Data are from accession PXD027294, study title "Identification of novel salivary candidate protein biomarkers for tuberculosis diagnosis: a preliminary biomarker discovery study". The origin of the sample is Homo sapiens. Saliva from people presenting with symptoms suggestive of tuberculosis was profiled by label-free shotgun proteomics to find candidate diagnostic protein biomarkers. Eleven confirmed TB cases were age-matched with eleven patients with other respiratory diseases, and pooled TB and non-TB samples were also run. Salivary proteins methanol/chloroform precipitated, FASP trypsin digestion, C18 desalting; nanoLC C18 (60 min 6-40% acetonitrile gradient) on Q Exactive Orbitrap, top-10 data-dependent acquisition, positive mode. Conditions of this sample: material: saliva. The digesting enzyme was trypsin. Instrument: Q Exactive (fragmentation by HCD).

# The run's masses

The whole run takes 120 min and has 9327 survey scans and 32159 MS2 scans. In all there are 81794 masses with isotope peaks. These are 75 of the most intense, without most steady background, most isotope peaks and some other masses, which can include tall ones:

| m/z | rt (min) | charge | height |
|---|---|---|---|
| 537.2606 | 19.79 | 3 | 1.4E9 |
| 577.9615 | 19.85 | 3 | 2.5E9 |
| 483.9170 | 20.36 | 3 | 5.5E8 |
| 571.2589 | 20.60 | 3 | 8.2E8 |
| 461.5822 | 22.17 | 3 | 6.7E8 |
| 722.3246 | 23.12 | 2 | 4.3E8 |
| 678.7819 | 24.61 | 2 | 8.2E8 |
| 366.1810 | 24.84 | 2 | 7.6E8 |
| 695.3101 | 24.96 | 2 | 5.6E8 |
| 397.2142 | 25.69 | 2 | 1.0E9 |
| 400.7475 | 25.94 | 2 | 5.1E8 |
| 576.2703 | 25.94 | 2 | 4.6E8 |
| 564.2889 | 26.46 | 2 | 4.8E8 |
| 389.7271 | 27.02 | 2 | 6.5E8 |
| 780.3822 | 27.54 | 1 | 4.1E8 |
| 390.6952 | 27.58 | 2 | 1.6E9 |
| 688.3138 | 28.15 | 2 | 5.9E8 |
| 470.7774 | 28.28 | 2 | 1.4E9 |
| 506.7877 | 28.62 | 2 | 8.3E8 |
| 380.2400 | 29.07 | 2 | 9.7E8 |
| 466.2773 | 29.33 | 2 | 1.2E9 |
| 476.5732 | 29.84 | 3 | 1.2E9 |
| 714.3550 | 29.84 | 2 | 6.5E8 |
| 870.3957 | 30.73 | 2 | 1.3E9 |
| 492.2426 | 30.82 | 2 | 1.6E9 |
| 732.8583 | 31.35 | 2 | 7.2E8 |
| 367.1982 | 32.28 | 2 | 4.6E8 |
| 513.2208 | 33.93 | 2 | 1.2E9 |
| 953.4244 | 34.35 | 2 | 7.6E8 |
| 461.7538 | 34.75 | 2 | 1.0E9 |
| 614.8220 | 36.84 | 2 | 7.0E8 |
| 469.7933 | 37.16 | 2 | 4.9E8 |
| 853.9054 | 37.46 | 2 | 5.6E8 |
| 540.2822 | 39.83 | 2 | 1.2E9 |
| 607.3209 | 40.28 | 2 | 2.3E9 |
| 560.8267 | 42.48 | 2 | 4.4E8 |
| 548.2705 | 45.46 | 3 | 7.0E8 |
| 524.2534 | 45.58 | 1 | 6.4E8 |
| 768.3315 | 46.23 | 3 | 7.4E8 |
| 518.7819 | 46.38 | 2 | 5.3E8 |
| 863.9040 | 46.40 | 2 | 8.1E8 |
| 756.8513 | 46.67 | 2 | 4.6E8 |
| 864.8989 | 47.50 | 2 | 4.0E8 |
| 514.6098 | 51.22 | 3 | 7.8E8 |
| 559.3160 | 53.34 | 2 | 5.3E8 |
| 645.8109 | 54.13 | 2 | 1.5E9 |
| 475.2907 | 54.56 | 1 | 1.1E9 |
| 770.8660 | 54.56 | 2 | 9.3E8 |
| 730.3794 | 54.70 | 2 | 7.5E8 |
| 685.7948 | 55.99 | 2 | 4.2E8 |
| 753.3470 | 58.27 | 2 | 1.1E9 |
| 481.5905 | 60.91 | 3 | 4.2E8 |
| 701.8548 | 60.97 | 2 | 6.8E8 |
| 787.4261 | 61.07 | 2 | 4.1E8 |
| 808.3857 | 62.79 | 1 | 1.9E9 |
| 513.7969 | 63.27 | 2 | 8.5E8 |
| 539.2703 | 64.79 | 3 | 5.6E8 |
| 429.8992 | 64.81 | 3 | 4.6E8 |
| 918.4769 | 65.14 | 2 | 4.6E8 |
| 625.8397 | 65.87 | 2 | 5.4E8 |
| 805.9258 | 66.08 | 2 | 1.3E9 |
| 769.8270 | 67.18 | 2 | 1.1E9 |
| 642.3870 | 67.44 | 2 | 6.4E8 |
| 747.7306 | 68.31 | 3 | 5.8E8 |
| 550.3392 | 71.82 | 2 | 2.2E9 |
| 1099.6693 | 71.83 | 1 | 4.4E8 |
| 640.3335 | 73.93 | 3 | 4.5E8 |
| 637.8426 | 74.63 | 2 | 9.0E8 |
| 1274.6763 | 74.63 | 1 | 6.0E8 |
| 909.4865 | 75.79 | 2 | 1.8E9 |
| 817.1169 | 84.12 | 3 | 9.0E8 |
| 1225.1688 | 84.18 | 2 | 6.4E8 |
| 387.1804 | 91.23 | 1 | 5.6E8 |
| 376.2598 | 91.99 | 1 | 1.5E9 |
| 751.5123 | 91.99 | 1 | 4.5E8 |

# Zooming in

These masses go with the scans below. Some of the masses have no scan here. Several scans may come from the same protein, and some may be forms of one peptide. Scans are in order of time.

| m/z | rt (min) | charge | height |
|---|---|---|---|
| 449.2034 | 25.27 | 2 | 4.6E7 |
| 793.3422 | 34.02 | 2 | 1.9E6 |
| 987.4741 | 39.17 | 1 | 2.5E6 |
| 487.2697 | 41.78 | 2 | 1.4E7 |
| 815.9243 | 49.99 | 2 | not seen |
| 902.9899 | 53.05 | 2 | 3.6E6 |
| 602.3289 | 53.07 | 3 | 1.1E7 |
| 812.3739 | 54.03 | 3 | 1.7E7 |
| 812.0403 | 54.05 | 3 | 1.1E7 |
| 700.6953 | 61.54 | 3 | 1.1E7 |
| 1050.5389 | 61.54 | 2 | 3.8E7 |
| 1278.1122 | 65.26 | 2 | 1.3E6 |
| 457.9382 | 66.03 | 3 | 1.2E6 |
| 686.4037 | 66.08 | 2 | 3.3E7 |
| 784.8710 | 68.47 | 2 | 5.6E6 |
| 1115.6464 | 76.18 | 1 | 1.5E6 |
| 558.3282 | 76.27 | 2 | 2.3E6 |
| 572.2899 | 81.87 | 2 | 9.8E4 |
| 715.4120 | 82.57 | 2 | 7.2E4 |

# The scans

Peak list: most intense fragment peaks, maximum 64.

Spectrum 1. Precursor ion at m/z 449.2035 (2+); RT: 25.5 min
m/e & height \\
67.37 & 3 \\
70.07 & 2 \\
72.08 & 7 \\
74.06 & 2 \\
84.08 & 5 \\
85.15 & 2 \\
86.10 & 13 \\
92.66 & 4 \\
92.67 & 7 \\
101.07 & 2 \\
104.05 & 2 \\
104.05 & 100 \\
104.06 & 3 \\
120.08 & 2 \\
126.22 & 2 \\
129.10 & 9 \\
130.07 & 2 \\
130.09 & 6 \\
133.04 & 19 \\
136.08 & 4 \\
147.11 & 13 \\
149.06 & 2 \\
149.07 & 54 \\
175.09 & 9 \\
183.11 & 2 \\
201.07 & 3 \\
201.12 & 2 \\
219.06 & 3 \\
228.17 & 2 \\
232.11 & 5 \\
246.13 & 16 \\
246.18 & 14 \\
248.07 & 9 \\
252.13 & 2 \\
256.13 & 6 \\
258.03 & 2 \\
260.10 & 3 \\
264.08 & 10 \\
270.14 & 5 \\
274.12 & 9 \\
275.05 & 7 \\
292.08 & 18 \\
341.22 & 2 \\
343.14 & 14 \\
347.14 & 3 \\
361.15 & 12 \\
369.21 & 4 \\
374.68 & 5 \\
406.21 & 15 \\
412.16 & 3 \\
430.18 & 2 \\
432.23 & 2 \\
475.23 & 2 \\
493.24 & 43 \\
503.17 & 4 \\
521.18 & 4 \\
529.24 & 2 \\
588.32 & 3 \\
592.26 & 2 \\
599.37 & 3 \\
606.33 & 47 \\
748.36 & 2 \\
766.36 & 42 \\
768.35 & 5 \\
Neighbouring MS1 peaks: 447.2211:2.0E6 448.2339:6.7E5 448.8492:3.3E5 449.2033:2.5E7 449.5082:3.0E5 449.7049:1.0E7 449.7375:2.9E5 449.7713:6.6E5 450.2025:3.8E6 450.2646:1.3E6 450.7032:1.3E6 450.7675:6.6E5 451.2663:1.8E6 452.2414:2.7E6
Ions assigned:
- imm(V), 72.08
- imm(K-NH3), 84.08
- imm(L/I), 86.10
- imm(M), 104.05
- y1-H2O, 129.10
- y1-NH3, 130.09
- imm(C(cam)), 133.04
- y1, 147.11
- int LS-H2O, 183.11
- int LS, 201.12
- y2-H2O, 228.17
- int C[+57.0215]V-CO, 232.11
- int C[+57.0215]L-CO, 246.13
- y2, 246.18
- int SC[+57.0215], 248.07
- int C[+57.0215]V, 260.10
- a2, 264.08
- int C[+57.0215]L, 274.12
- b2, 292.08
- int C[+57.0215]LS-H2O, 343.14
- int SC[+57.0215]V, 347.14
- int C[+57.0215]LS, 361.15
- y6-H2O^2, 374.68
- y3, 406.21
- y4-H2O, 475.23
- y4, 493.24
- int C[+57.0215]LSC[+57.0215], 521.18
- y5-H2O, 588.32
- y5, 606.33
- y6, 766.36
Candidate: MC[+57.0215]LSC[+57.0215]VK
Conf.: high
From: Interleukin-1 receptor antagonist protein (IL1RN, P18510)

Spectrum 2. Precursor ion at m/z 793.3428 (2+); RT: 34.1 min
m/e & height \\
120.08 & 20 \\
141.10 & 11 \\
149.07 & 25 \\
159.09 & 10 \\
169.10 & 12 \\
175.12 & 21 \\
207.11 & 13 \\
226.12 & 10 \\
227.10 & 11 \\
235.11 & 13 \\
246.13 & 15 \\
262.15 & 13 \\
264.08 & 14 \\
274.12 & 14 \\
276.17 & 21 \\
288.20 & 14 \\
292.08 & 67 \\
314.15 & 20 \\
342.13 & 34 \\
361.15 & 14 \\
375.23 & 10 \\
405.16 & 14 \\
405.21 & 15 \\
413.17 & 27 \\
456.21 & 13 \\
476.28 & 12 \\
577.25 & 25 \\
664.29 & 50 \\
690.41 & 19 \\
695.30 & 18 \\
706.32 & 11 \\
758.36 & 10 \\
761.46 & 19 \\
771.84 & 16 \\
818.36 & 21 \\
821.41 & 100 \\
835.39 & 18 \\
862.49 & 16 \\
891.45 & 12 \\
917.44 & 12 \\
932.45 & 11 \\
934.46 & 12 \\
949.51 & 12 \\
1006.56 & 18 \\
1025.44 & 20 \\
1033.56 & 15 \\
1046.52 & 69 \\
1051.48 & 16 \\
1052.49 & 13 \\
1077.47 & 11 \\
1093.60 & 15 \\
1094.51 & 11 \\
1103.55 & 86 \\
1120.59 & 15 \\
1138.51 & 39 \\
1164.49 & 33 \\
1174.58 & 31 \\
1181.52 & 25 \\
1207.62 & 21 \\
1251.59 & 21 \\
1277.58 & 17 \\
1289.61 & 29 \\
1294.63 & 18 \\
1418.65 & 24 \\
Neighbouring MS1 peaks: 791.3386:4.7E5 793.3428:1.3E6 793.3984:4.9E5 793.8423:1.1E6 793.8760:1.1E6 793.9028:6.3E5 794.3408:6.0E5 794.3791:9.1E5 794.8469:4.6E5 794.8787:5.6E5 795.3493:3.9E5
Against scan 1, the neutral mass is about 688.28 Da heavier. Shared peaks include scan 1's b2. Shifted by that mass: that scan's y1 to 835.39 (y7 here), y2 to 934.46 (y8 here), y4 to 1181.52 (y10 here).
Ions assigned:
- y1, 175.12
- a2, 264.08
- y2, 276.17
- b2, 292.08
- int C[+57.0215]LS, 361.15
- b3, 405.16
- y3, 405.21
- y5, 577.25
- y6, 664.29
- y7-NH3, 818.36
- y7, 835.39
- y8-NH3, 917.44
- y8, 934.46
- y9-NH3, 1077.47
- y10-NH3, 1164.49
- y10, 1181.52
- y11-NH3, 1277.58
Candidate: MC[+57.0215]LSC[+57.0215]VK[+43.0058]SGDETR
Conf.: fairly high
From: Interleukin-1 receptor antagonist protein (IL1RN, P18510)

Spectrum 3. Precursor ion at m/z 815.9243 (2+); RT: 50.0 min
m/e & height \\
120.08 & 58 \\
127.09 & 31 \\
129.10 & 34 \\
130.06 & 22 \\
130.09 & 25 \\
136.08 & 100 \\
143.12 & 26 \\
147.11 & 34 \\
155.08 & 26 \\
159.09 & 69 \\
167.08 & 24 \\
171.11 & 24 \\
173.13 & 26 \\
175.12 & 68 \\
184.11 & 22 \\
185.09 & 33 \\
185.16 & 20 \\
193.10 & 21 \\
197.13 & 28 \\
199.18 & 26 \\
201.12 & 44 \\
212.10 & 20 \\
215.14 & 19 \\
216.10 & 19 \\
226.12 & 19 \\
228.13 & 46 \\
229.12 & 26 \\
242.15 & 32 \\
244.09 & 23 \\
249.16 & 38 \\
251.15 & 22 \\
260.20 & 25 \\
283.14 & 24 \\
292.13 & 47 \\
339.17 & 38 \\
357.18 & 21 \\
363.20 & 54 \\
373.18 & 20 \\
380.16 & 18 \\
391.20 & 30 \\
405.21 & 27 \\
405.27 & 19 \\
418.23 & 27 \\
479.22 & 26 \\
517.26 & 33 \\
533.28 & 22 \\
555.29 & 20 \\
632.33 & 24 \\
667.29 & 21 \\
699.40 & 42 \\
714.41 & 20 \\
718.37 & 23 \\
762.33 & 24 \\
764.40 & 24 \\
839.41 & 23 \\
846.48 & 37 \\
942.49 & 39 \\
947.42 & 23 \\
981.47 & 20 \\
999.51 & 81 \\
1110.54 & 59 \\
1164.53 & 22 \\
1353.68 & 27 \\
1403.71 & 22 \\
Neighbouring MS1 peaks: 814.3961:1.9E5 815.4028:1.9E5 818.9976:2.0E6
Ions assigned:
- y1-H2O, 129.10
- y1-NH3, 130.09
- imm(Y), 136.08
- a2, 143.12
- y1, 147.11
- b2, 171.11
- b3, 228.13
- int QGP, 283.14
- int AGY, 292.13
- a4, 363.20
- b4-H2O, 373.18
- b4, 391.20
- int YLQ, 405.21
- y10-H2O^2, 555.29
- y5, 632.33
- y8, 942.49
- b10, 999.51
- y10-NH3, 1110.54
- y12, 1403.71
Candidate: VAGYLQGPNVNLEEK
Conf.: medium
From: Interleukin-1 receptor antagonist protein (IL1RN, P18510), if the peptide is right

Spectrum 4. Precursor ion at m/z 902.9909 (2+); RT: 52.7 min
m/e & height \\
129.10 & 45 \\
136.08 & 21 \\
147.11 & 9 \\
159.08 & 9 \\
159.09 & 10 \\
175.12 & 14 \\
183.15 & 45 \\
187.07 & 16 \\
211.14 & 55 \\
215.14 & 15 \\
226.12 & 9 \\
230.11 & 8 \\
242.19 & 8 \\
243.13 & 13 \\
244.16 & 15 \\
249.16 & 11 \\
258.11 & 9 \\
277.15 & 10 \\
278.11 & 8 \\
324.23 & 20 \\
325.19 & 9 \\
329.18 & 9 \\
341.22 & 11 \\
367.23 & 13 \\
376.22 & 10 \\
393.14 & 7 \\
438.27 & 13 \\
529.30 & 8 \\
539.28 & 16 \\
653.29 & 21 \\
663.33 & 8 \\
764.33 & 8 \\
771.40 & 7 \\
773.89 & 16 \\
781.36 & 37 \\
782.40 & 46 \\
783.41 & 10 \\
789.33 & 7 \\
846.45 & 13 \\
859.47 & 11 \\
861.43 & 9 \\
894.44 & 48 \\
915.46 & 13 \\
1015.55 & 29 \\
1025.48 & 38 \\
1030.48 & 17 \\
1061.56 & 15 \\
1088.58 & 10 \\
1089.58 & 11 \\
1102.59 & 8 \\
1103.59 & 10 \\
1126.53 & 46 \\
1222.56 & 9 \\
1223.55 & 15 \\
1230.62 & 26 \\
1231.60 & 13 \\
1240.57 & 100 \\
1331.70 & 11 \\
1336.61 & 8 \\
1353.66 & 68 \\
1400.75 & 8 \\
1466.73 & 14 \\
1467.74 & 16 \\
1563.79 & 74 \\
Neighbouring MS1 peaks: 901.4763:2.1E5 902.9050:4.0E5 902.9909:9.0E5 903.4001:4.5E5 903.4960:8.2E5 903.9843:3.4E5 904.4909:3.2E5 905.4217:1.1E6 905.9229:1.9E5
Ions assigned:
- imm(Y), 136.08
- y1, 175.12
- int PL-CO, 183.15
- int PL, 211.14
- b2, 242.19
- int NY, 278.11
- int PLL, 324.23
- int LNT, 329.18
- int LLN, 341.22
- int PLLN, 438.27
- y5, 653.29
- y6-NH3, 764.33
- y13-NH3^2, 773.89
- y6, 781.36
- y13^2, 782.40
- y14^2, 846.45
- y7, 894.44
- y8, 1025.48
- y9, 1126.53
- y10-H2O, 1222.56
- y10-NH3, 1223.55
- y10, 1240.57
- y11-NH3, 1336.61
- y11, 1353.66
- y12, 1466.73
- y12 13C, 1467.74
- y13, 1563.79
Candidate: LKPLLNTMIQSNYNR
Conf.: high
From: Transcobalamin-1 (TCN1, P20061)

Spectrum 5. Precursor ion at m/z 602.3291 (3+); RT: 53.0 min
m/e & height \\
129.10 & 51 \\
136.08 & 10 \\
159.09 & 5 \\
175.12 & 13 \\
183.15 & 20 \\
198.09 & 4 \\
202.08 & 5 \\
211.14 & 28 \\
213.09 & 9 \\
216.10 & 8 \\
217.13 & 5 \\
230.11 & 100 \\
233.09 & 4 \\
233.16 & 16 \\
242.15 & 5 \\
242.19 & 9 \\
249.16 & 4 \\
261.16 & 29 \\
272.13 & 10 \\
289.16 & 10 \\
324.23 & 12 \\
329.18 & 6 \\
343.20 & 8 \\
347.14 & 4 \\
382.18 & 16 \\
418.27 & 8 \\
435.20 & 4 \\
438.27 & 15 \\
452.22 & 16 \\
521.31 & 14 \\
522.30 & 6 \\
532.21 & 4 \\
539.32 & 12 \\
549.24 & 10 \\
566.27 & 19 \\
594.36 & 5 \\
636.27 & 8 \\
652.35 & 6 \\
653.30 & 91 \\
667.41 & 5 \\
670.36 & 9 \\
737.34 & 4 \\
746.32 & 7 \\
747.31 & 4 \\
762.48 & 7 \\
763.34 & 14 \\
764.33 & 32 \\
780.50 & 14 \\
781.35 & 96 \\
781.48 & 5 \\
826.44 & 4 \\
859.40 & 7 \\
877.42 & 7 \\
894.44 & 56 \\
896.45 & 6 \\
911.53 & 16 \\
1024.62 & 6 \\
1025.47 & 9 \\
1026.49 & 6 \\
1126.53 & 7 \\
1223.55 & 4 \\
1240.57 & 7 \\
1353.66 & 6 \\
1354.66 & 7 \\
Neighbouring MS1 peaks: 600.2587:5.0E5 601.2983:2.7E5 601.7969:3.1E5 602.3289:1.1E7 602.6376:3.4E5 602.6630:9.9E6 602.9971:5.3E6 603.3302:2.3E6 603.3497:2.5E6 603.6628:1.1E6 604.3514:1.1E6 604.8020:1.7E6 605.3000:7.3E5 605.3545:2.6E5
The same neutral mass as scan 4, in a different charge state and at about the same time. The peaks in common include scan 4's y1, y5, y6, y7, y8, y9, y10 and y11.
Ions assigned:
- imm(Y), 136.08
- y1, 175.12
- int PL-CO, 183.15
- int NT-H2O, 198.09
- int SN, 202.08
- int PL, 211.14
- int NT, 216.10
- int TM, 233.09
- int IQ, 242.15
- b2, 242.19
- y2-NH3, 272.13
- y2, 289.16
- int PLL, 324.23
- int LNT, 329.18
- int NTM, 347.14
- y6-H2O^2, 382.18
- y3-NH3, 435.20
- int PLLN, 438.27
- y3, 452.22
- int PLLNT, 539.32
- y4-NH3, 549.24
- y4, 566.27
- y5-NH3, 636.27
- y5, 653.30
- int PLLNTM, 670.36
- b7-H2O, 762.48
- y6-H2O, 763.34
- y6-NH3, 764.33
- b7, 780.50
- y6, 781.35
- y7-NH3, 877.42
- y7, 894.44
- b8, 911.53
- b9, 1024.62
- y8, 1025.47
- y9, 1126.53
- y10-NH3, 1223.55
- y10, 1240.57
- y11, 1353.66
- y11 13C, 1354.66
Candidate: LKPLLNTMIQSNYNR
Conf.: high
From: Transcobalamin-1 (TCN1, P20061)

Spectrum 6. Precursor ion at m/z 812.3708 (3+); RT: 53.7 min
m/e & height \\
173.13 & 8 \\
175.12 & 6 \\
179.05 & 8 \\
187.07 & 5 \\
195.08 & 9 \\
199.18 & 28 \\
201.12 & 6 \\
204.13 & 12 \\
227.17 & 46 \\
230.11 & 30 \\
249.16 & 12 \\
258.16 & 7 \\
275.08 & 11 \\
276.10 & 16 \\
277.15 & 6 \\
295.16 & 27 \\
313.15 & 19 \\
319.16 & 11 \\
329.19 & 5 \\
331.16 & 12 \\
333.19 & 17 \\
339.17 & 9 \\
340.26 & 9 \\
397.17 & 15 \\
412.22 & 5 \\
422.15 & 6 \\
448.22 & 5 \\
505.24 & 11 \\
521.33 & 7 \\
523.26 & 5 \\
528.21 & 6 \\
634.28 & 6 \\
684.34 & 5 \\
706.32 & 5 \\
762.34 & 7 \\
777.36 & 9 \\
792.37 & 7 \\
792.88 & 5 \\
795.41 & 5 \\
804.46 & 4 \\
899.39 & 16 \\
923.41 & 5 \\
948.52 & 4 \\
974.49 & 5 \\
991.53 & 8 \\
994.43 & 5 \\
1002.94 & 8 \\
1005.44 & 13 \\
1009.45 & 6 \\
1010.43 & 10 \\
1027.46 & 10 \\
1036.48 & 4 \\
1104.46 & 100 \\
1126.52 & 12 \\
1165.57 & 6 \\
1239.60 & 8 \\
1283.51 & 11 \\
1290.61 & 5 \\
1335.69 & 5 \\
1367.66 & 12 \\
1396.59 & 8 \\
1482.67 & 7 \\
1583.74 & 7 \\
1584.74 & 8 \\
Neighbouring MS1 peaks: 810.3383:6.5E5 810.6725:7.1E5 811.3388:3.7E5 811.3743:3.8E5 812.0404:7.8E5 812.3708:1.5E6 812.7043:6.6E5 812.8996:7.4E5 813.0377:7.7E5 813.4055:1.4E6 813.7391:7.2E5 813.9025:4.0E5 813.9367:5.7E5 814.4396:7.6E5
Ions assigned:
- y2, 204.13
- b2, 230.11
- b3-H2O, 313.15
- y3, 319.16
- b3, 331.16
- b4-H2O, 412.22
- int C[+57.0215]NF, 422.15
- y4, 505.24
- y5, 634.28
- y12^2, 684.34
- y6, 762.34
- y14^2, 792.37
- y7, 899.39
- y17-NH3^2, 994.43
- y17^2, 1002.94
- y8-H2O, 1009.45
- y8-NH3, 1010.43
- y8, 1027.46
- y9, 1126.52
- y10, 1239.60
- y12, 1367.66
- y13, 1482.67
- y14, 1583.74
- y14 13C, 1584.74
Candidate: TQTVC[+57.0215]NFTDGALVQHQEWDGK as its M+1 isotope
Conf.: low
Runners-up: TQTVC[+57.0215]N[+0.9840]FTDGALVQHQEWDGK (very low)
From: Fatty acid-binding protein 5 (FABP5, Q01469) (or a close relative)

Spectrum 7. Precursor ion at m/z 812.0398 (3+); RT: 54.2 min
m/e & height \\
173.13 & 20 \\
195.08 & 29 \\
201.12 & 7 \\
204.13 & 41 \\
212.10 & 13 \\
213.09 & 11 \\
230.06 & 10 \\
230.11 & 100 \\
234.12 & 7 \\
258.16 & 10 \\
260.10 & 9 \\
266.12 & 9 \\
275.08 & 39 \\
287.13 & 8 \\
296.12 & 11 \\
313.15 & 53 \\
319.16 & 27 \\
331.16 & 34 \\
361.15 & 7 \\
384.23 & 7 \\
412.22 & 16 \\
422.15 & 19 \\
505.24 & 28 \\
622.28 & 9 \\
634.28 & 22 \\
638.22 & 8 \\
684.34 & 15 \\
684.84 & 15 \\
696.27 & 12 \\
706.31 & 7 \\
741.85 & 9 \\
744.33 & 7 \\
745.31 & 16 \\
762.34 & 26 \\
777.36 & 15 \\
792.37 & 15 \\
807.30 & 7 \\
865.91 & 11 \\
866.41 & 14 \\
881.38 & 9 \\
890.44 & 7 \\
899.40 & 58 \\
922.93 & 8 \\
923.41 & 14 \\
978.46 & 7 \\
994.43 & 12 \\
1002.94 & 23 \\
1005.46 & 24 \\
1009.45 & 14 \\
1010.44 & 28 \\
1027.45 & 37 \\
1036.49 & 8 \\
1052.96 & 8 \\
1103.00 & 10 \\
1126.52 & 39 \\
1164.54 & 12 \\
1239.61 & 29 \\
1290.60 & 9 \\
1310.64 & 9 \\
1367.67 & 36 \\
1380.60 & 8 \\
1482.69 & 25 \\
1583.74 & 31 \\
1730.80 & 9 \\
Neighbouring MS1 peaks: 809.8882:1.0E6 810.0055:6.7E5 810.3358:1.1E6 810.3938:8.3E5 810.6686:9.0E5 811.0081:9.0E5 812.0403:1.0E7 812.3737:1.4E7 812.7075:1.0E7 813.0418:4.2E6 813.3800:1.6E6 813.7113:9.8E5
Ions assigned:
- int TV-CO, 173.13
- int TV, 201.12
- y2, 204.13
- b2-H2O, 212.10
- b2-NH3, 213.09
- b2, 230.11
- int VC[+57.0215], 260.10
- int QH, 266.12
- int C[+57.0215]N, 275.08
- b3-H2O, 313.15
- y3, 319.16
- b3, 331.16
- int TVC[+57.0215], 361.15
- b4-H2O, 412.22
- int C[+57.0215]NF, 422.15
- y4, 505.24
- y5, 634.28
- y12^2, 684.34
- y12^2 13C, 684.84
- y13^2, 741.85
- y6-H2O, 744.33
- y6-NH3, 745.31
- y6, 762.34
- y14^2, 792.37
- y15^2, 865.91
- y15^2 13C, 866.41
- y7-H2O, 881.38
- y7, 899.40
- y16^2, 922.93
- y17-NH3^2, 994.43
- y17^2, 1002.94
- y8-H2O, 1009.45
- y8-NH3, 1010.44
- y8, 1027.45
- y19^2, 1103.00
- y9, 1126.52
- y10, 1239.61
- y11, 1310.64
- y12, 1367.67
- y13, 1482.69
- y14, 1583.74
- y15, 1730.80
Candidate: TQTVC[+57.0215]NFTDGALVQHQEWDGK
Conf.: high
From: Fatty acid-binding protein 5 (FABP5, Q01469) (or a close relative)

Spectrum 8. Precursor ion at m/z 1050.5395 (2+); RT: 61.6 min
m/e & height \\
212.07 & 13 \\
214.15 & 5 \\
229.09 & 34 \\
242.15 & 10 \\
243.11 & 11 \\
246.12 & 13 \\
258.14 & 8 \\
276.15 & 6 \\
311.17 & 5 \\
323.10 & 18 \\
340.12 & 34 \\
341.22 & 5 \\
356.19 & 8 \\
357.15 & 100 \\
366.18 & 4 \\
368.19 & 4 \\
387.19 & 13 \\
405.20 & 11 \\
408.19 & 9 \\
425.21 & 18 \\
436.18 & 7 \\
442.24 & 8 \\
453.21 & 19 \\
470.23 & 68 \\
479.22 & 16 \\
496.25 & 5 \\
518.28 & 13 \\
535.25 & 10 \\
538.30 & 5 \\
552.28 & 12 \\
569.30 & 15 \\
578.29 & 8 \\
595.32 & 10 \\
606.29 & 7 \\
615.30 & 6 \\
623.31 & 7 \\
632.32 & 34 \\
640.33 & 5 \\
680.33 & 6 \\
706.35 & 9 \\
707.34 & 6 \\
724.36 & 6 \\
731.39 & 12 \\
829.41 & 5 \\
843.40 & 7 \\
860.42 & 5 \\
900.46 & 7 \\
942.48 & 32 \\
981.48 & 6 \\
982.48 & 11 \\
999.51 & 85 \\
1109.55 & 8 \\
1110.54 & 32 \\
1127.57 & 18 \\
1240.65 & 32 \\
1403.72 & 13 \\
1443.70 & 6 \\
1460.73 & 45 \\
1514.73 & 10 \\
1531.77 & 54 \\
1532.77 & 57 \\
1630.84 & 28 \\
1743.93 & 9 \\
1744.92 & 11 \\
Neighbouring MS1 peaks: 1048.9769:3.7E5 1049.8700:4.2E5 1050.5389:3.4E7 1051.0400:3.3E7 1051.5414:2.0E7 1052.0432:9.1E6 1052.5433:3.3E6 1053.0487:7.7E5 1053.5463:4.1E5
Ions assigned:
- b2-NH3, 212.07
- int QL-CO, 214.15
- b2, 229.09
- int QL, 242.15
- int NQ, 243.11
- y2-H2O, 258.14
- y2, 276.15
- int PNV, 311.17
- b3-NH3, 340.12
- int QLV, 341.22
- int NQL, 356.19
- b3, 357.15
- int GPNV, 368.19
- y3-H2O, 387.19
- y3, 405.20
- int PNVN, 425.21
- a4, 442.24
- b4-NH3, 453.21
- b4, 470.23
- y4, 518.28
- int PNVNL, 538.30
- b5-NH3, 552.28
- b5, 569.30
- y5-NH3, 615.30
- b6-NH3, 623.31
- y5, 632.32
- b6, 640.33
- b7-NH3, 680.33
- y6, 731.39
- b8-NH3, 843.40
- b8, 860.42
- y8, 942.48
- y9-NH3, 982.48
- y9, 999.51
- y10-H2O, 1109.55
- y10-NH3, 1110.54
- y10, 1127.57
- y11, 1240.65
- y12, 1403.72
- y13-NH3, 1443.70
- y13, 1460.73
- y14-NH3, 1514.73
- y14, 1531.77
- y14 13C, 1532.77
- y15, 1630.84
- y16, 1743.93
- y16 13C, 1744.92
Candidate: NNQLVAGYLQGPNVNLEEK
Conf.: high
From: Interleukin-1 receptor antagonist protein (IL1RN, P18510)

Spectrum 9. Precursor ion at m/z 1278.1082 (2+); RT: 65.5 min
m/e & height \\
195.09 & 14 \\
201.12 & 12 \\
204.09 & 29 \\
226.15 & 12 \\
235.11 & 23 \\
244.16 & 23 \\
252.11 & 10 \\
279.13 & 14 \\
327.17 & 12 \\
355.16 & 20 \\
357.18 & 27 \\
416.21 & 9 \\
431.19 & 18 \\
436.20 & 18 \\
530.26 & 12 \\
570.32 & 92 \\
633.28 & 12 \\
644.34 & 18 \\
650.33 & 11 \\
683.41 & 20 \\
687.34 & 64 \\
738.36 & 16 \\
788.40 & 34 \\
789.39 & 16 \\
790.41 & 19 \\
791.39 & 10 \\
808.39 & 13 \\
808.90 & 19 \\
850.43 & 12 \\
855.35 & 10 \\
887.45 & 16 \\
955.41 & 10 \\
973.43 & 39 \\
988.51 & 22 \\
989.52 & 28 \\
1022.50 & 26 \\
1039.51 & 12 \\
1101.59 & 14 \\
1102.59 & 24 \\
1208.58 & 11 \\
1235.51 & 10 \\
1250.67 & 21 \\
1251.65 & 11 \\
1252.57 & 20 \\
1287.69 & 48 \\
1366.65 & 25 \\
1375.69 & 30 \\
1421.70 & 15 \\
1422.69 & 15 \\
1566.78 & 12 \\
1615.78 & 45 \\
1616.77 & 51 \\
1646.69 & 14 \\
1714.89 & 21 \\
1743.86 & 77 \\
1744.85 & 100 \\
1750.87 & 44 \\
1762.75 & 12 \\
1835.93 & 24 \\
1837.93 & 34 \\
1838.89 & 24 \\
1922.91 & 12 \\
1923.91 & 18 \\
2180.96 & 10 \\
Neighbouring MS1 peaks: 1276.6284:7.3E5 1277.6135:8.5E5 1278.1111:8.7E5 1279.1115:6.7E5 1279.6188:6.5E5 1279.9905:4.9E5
Ions assigned:
- y2-H2O, 226.15
- y2, 244.16
- y6, 570.32
- b7, 633.28
- y7, 683.41
- y10, 1102.59
- y12, 1375.69
- y17, 1922.91
- y17 13C, 1923.91
Candidate: SGSSSNIGNNYVSWYQQLPGTAPK
Conf.: fairly high
From: Immunoglobulin lambda variable 1-51 (IGLV1-51, P01701)

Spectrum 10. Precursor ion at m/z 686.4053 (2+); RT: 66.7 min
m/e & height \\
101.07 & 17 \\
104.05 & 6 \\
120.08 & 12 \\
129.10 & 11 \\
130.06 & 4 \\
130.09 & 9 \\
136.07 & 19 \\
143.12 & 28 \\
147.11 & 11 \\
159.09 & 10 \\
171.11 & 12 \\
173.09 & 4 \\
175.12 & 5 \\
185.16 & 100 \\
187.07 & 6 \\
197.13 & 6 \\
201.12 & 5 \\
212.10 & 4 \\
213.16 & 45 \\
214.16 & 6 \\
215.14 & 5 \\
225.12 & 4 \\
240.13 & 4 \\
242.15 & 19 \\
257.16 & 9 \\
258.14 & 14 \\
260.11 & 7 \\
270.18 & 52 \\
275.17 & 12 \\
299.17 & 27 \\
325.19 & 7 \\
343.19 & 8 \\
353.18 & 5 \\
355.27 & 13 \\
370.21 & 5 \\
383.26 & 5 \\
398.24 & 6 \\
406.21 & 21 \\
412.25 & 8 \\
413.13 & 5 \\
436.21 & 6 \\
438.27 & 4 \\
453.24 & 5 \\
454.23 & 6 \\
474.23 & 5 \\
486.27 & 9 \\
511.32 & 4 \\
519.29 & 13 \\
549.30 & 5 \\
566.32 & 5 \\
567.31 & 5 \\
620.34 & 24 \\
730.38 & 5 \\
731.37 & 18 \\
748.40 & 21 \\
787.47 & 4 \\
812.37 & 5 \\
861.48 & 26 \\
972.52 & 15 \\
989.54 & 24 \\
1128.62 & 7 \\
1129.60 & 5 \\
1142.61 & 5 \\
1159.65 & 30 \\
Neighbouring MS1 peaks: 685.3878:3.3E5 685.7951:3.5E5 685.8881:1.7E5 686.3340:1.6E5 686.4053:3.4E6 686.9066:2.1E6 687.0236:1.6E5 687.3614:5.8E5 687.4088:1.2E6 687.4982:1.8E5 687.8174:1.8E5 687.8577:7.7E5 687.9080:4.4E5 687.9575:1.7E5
Ions assigned:
- imm(Q), 101.07
- imm(M), 104.05
- y1-H2O, 129.10
- y1-NH3, 130.09
- int GI-CO, 143.12
- y1, 147.11
- int GI, 171.11
- a2, 185.16
- int TL-H2O, 197.13
- b2, 213.16
- int TL, 215.14
- int IQ, 242.15
- y2-H2O, 257.16
- y2-NH3, 258.14
- int MQ, 260.11
- b3, 270.18
- y2, 275.17
- int GIQ, 299.17
- int IQT-H2O, 325.19
- int IQT, 343.19
- a4, 355.27
- int QIQ, 370.21
- b4, 383.26
- int VGIQ, 398.24
- y3, 406.21
- int GIQI, 412.25
- int QTLM, 474.23
- y8-H2O^2, 486.27
- b5, 511.32
- y4, 519.29
- y5, 620.34
- y6-H2O, 730.38
- y6-NH3, 731.37
- y6, 748.40
- y7, 861.48
- y8-NH3, 972.52
- y8, 989.54
- y10, 1159.65
Candidate: LVGIQIQTLMQK
Conf.: high
From: Transcobalamin-1 (TCN1, P20061)

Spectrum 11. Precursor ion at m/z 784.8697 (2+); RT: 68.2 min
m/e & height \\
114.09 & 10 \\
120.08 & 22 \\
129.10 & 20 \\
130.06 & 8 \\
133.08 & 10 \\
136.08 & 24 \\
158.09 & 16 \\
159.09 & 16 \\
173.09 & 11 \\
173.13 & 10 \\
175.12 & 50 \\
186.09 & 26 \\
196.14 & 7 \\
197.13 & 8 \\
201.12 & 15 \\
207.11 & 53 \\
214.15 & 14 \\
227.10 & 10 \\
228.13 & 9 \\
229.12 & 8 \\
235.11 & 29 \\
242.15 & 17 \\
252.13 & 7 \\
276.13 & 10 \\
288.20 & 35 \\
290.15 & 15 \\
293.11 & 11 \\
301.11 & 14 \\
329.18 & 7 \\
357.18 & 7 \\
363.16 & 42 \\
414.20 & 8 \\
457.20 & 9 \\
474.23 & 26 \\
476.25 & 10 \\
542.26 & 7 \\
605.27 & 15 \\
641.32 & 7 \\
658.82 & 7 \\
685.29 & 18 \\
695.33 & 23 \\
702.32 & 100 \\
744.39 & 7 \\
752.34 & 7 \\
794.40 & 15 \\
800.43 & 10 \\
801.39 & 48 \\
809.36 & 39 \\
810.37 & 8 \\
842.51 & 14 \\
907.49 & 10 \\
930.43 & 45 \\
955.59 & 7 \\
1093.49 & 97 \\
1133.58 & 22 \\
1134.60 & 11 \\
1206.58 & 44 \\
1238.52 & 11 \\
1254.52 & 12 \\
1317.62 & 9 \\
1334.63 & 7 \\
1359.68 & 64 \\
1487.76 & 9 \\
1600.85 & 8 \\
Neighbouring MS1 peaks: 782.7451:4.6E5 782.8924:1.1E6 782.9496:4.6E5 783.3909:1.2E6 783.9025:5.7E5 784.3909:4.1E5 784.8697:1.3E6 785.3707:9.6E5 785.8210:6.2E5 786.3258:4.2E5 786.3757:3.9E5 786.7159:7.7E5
Ions assigned:
- imm(F), 120.08
- imm(Y), 136.08
- y1-NH3, 158.09
- imm(W), 159.09
- y1, 175.12
- int VP, 197.13
- int EV-CO, 201.12
- a2, 207.11
- int QI-CO, 214.15
- int EV, 229.12
- b2, 235.11
- int QI, 242.15
- int FQ, 276.13
- y2, 290.15
- int YE, 293.11
- b3, 363.16
- y7-NH3^2, 457.20
- b4, 476.25
- y4, 605.27
- y10-H2O^2, 658.82
- y5-NH3, 685.29
- y5, 702.32
- y6, 801.39
- y7, 930.43
- y8, 1093.49
- y9, 1206.58
- y10-NH3, 1317.62
- y10, 1334.63
Candidate: SFQIYEVPWEDR
Conf.: high
From: Cystatin-SA (CST2, P09228)

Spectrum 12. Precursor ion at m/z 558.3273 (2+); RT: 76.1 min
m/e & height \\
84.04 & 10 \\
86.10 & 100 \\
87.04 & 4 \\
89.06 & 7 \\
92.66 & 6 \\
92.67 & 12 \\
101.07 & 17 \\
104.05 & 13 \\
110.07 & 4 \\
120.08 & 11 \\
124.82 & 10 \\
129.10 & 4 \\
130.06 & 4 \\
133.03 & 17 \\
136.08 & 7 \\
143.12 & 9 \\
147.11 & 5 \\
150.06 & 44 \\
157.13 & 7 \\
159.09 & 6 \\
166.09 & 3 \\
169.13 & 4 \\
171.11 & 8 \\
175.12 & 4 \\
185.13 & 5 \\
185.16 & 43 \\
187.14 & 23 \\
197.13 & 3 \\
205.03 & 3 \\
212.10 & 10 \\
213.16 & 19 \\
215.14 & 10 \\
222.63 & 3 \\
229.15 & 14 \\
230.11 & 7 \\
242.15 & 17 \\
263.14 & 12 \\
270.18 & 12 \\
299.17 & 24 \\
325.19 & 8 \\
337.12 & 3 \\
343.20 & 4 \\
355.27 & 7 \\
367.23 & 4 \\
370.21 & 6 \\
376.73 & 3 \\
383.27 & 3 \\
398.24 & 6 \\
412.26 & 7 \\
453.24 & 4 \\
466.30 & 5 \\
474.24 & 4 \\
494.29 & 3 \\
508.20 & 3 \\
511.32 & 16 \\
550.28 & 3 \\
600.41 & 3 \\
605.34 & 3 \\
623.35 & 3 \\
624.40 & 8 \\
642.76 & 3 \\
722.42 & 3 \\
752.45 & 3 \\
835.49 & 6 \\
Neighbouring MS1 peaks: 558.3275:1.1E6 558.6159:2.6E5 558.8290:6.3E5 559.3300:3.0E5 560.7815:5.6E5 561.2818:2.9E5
Compared with scan 10, the neutral mass is about 256.16 Da lighter. Recurring here: scan 10's b2, b3, b4 and b5. Shifted by that mass: that scan's y3 to 150.06 (y1 here), y4 to 263.14 (y2 here), y7 to 605.34 (y5 here).
Ions assigned:
- imm(Q-NH3), 84.04
- imm(L/I), 86.10
- imm(Q), 101.07
- imm(M), 104.05
- int GI-CO, 143.12
- y1, 150.06
- int GI, 171.11
- a2, 185.16
- int TL-CO, 187.14
- int TL-H2O, 197.13
- int QT-H2O, 212.10
- b2, 213.16
- int TL, 215.14
- int QT, 230.11
- int IQ, 242.15
- y2, 263.14
- b3, 270.18
- int GIQ, 299.17
- int IQT-H2O, 325.19
- int IQT, 343.20
- a4, 355.27
- int QIQ, 370.21
- b4, 383.27
- int VGIQ, 398.24
- int GIQI, 412.26
- y4-H2O, 474.24
- b5-NH3, 494.29
- b5, 511.32
- y5, 605.34
- b6, 624.40
- b7, 752.45
Candidate: LVGIQIQTLM
Conf.: high
From: Transcobalamin-1 (TCN1, P20061)

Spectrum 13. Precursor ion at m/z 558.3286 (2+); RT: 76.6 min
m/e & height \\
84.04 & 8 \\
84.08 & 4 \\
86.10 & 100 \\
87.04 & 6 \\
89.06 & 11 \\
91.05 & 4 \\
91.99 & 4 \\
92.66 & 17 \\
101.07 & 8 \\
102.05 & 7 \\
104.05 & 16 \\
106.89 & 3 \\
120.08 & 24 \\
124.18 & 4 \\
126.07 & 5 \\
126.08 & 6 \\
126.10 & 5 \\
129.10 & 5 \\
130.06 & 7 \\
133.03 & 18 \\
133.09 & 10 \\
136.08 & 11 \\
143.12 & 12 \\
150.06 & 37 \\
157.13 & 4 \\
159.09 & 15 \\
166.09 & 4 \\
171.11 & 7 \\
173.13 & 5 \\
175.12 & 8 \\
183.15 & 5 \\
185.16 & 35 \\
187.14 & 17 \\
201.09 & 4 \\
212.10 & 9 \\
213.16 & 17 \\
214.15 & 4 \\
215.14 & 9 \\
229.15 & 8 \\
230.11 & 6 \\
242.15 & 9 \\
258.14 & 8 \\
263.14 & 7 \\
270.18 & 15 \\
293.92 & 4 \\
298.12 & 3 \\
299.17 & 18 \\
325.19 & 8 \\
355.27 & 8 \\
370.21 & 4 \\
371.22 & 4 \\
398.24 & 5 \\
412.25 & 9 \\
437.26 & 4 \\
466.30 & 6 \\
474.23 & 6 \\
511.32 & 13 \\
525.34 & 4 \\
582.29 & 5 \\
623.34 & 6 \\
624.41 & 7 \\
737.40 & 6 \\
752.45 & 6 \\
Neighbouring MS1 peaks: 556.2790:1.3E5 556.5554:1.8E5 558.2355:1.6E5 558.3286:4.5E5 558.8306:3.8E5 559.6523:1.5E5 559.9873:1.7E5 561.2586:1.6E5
Same precursor as scan 12. The peaks in common include scan 12's b2, b3, b5, b6, b7, y1 and y2.
Ions assigned:
- imm(Q-NH3), 84.04
- imm(L/I), 86.10
- imm(Q), 101.07
- imm(M), 104.05
- y1, 150.06
- a2, 185.16
- b2, 213.16
- y2, 263.14
- b3, 270.18
- int GIQ, 299.17
- int QIQ, 370.21
- int VGIQ, 398.24
- int GIQI, 412.25
- y4-H2O, 474.23
- b5, 511.32
- b6, 624.41
- b7, 752.45
Candidate: LVGIQIQTLM
Conf.: high
From: Transcobalamin-1 (TCN1, P20061)

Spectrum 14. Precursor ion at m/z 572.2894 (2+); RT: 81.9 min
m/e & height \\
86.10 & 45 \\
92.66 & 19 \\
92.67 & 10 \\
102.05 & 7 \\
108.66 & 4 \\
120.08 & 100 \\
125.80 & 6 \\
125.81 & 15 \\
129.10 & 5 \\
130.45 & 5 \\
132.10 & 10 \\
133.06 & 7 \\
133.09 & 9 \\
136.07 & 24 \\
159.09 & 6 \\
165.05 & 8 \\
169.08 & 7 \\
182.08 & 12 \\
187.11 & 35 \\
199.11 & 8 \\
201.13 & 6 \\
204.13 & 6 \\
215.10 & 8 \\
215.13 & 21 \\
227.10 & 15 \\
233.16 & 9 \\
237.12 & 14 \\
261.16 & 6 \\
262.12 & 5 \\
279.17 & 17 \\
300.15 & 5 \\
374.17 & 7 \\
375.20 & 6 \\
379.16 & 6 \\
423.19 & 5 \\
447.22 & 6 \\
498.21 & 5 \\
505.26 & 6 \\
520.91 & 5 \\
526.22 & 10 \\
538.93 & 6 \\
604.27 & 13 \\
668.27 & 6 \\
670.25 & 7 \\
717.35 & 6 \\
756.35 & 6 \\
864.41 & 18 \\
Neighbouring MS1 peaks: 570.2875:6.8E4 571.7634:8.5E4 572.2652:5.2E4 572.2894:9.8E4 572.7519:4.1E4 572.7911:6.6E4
Ions assigned:
- imm(L/I), 86.10
- imm(E), 102.05
- imm(F), 120.08
- y1, 132.10
- imm(Y), 136.07
- int PE-CO, 199.11
- int PE, 227.10
- a2, 237.12
- y2-H2O, 261.16
- y2, 279.17
- int PEF, 374.17
- int NFL, 375.20
- b3, 379.16
- y4, 505.26
- b4, 526.22
Candidate: TYNFLPEFL
Conf.: medium
From: Leukocyte elastase inhibitor (SERPINB1, P30740), if the peptide is right

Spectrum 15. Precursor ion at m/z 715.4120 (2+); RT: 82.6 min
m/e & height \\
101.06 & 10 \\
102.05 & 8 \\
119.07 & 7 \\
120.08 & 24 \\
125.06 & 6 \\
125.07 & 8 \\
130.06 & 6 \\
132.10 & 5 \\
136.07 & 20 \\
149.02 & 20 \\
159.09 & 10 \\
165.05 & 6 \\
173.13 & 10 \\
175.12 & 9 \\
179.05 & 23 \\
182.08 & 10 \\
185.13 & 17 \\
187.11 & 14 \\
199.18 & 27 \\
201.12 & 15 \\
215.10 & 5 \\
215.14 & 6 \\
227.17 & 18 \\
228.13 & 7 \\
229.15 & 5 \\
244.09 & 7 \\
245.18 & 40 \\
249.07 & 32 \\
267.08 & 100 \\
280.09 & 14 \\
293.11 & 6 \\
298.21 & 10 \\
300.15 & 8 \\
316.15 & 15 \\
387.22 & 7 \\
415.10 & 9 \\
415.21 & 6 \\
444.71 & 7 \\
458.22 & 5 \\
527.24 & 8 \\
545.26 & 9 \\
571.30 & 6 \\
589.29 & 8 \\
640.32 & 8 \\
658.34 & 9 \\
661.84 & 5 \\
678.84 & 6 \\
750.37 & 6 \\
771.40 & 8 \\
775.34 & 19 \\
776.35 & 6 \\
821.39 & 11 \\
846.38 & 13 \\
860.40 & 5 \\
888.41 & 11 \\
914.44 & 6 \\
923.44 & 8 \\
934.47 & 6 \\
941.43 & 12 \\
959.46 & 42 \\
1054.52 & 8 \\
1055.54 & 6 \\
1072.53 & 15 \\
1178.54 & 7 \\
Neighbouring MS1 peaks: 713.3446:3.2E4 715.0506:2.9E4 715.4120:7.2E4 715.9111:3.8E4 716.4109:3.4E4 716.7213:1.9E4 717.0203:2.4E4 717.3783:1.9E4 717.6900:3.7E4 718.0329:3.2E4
Ions assigned:
- imm(E), 102.05
- y1, 132.10
- a2, 173.13
- b2, 201.12
- y2-H2O, 227.17
- y2, 245.18
- int LAL, 298.21
- int GEL, 300.15
- b3, 316.15
- a4, 387.22
- b4, 415.21
- b6, 589.29
- b8, 775.34
- b9, 888.41
- b10, 959.46
- b11-H2O, 1054.52
- b11, 1072.53
Candidate: LSDVSSGELALIIL
Conf.: high
From: Transcobalamin-1 (TCN1, P20061)

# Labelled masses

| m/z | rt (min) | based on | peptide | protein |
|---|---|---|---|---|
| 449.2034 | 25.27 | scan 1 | MC[+57.0215]LSC[+57.0215]VK | IL1RN |
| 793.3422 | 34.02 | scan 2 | MC[+57.0215]LSC[+57.0215]VK[+43.0058]SGDETR | IL1RN |
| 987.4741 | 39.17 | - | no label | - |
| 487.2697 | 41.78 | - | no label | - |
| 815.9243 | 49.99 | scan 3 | VAGYLQGPNVNLEEK (uncertain) | IL1RN, if the peptide is right |
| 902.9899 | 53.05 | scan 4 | LKPLLNTMIQSNYNR | TCN1 |
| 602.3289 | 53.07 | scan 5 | LKPLLNTMIQSNYNR | TCN1 |
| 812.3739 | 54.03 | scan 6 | TQTVC[+57.0215]NFTDGALVQHQEWDGK as its M+1 isotope (uncertain) | FABP5 (or a close relative) |
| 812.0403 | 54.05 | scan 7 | TQTVC[+57.0215]NFTDGALVQHQEWDGK | FABP5 (or a close relative) |
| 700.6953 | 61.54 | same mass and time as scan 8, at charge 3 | NNQLVAGYLQGPNVNLEEK | IL1RN |
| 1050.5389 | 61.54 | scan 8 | NNQLVAGYLQGPNVNLEEK | IL1RN |
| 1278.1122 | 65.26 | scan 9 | SGSSSNIGNNYVSWYQQLPGTAPK | IGLV1-51 |
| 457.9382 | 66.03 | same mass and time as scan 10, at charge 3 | LVGIQIQTLMQK | TCN1 |
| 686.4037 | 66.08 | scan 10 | LVGIQIQTLMQK | TCN1 |
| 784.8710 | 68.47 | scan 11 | SFQIYEVPWEDR | CST2 |
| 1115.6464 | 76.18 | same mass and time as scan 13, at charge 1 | LVGIQIQTLM | TCN1 |
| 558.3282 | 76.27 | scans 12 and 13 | LVGIQIQTLM | TCN1 |
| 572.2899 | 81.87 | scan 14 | TYNFLPEFL (uncertain) | SERPINB1, if the peptide is right |
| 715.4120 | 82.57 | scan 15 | LSDVSSGELALIIL | TCN1 |

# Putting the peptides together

- Scans 1, 2 and 8: 3 peptides of Interleukin-1 receptor antagonist protein (IL1RN, P18510). These scans cover residues 52-70 and 90-102 of its 177 residues. Scan 3 may belong here too.
- Scans 4, 5, 10, 12, 13 and 15: 4 peptides of Transcobalamin-1 (TCN1, P20061). These scans cover residues 36-50, 63-74 and 87-100 of its 433 residues.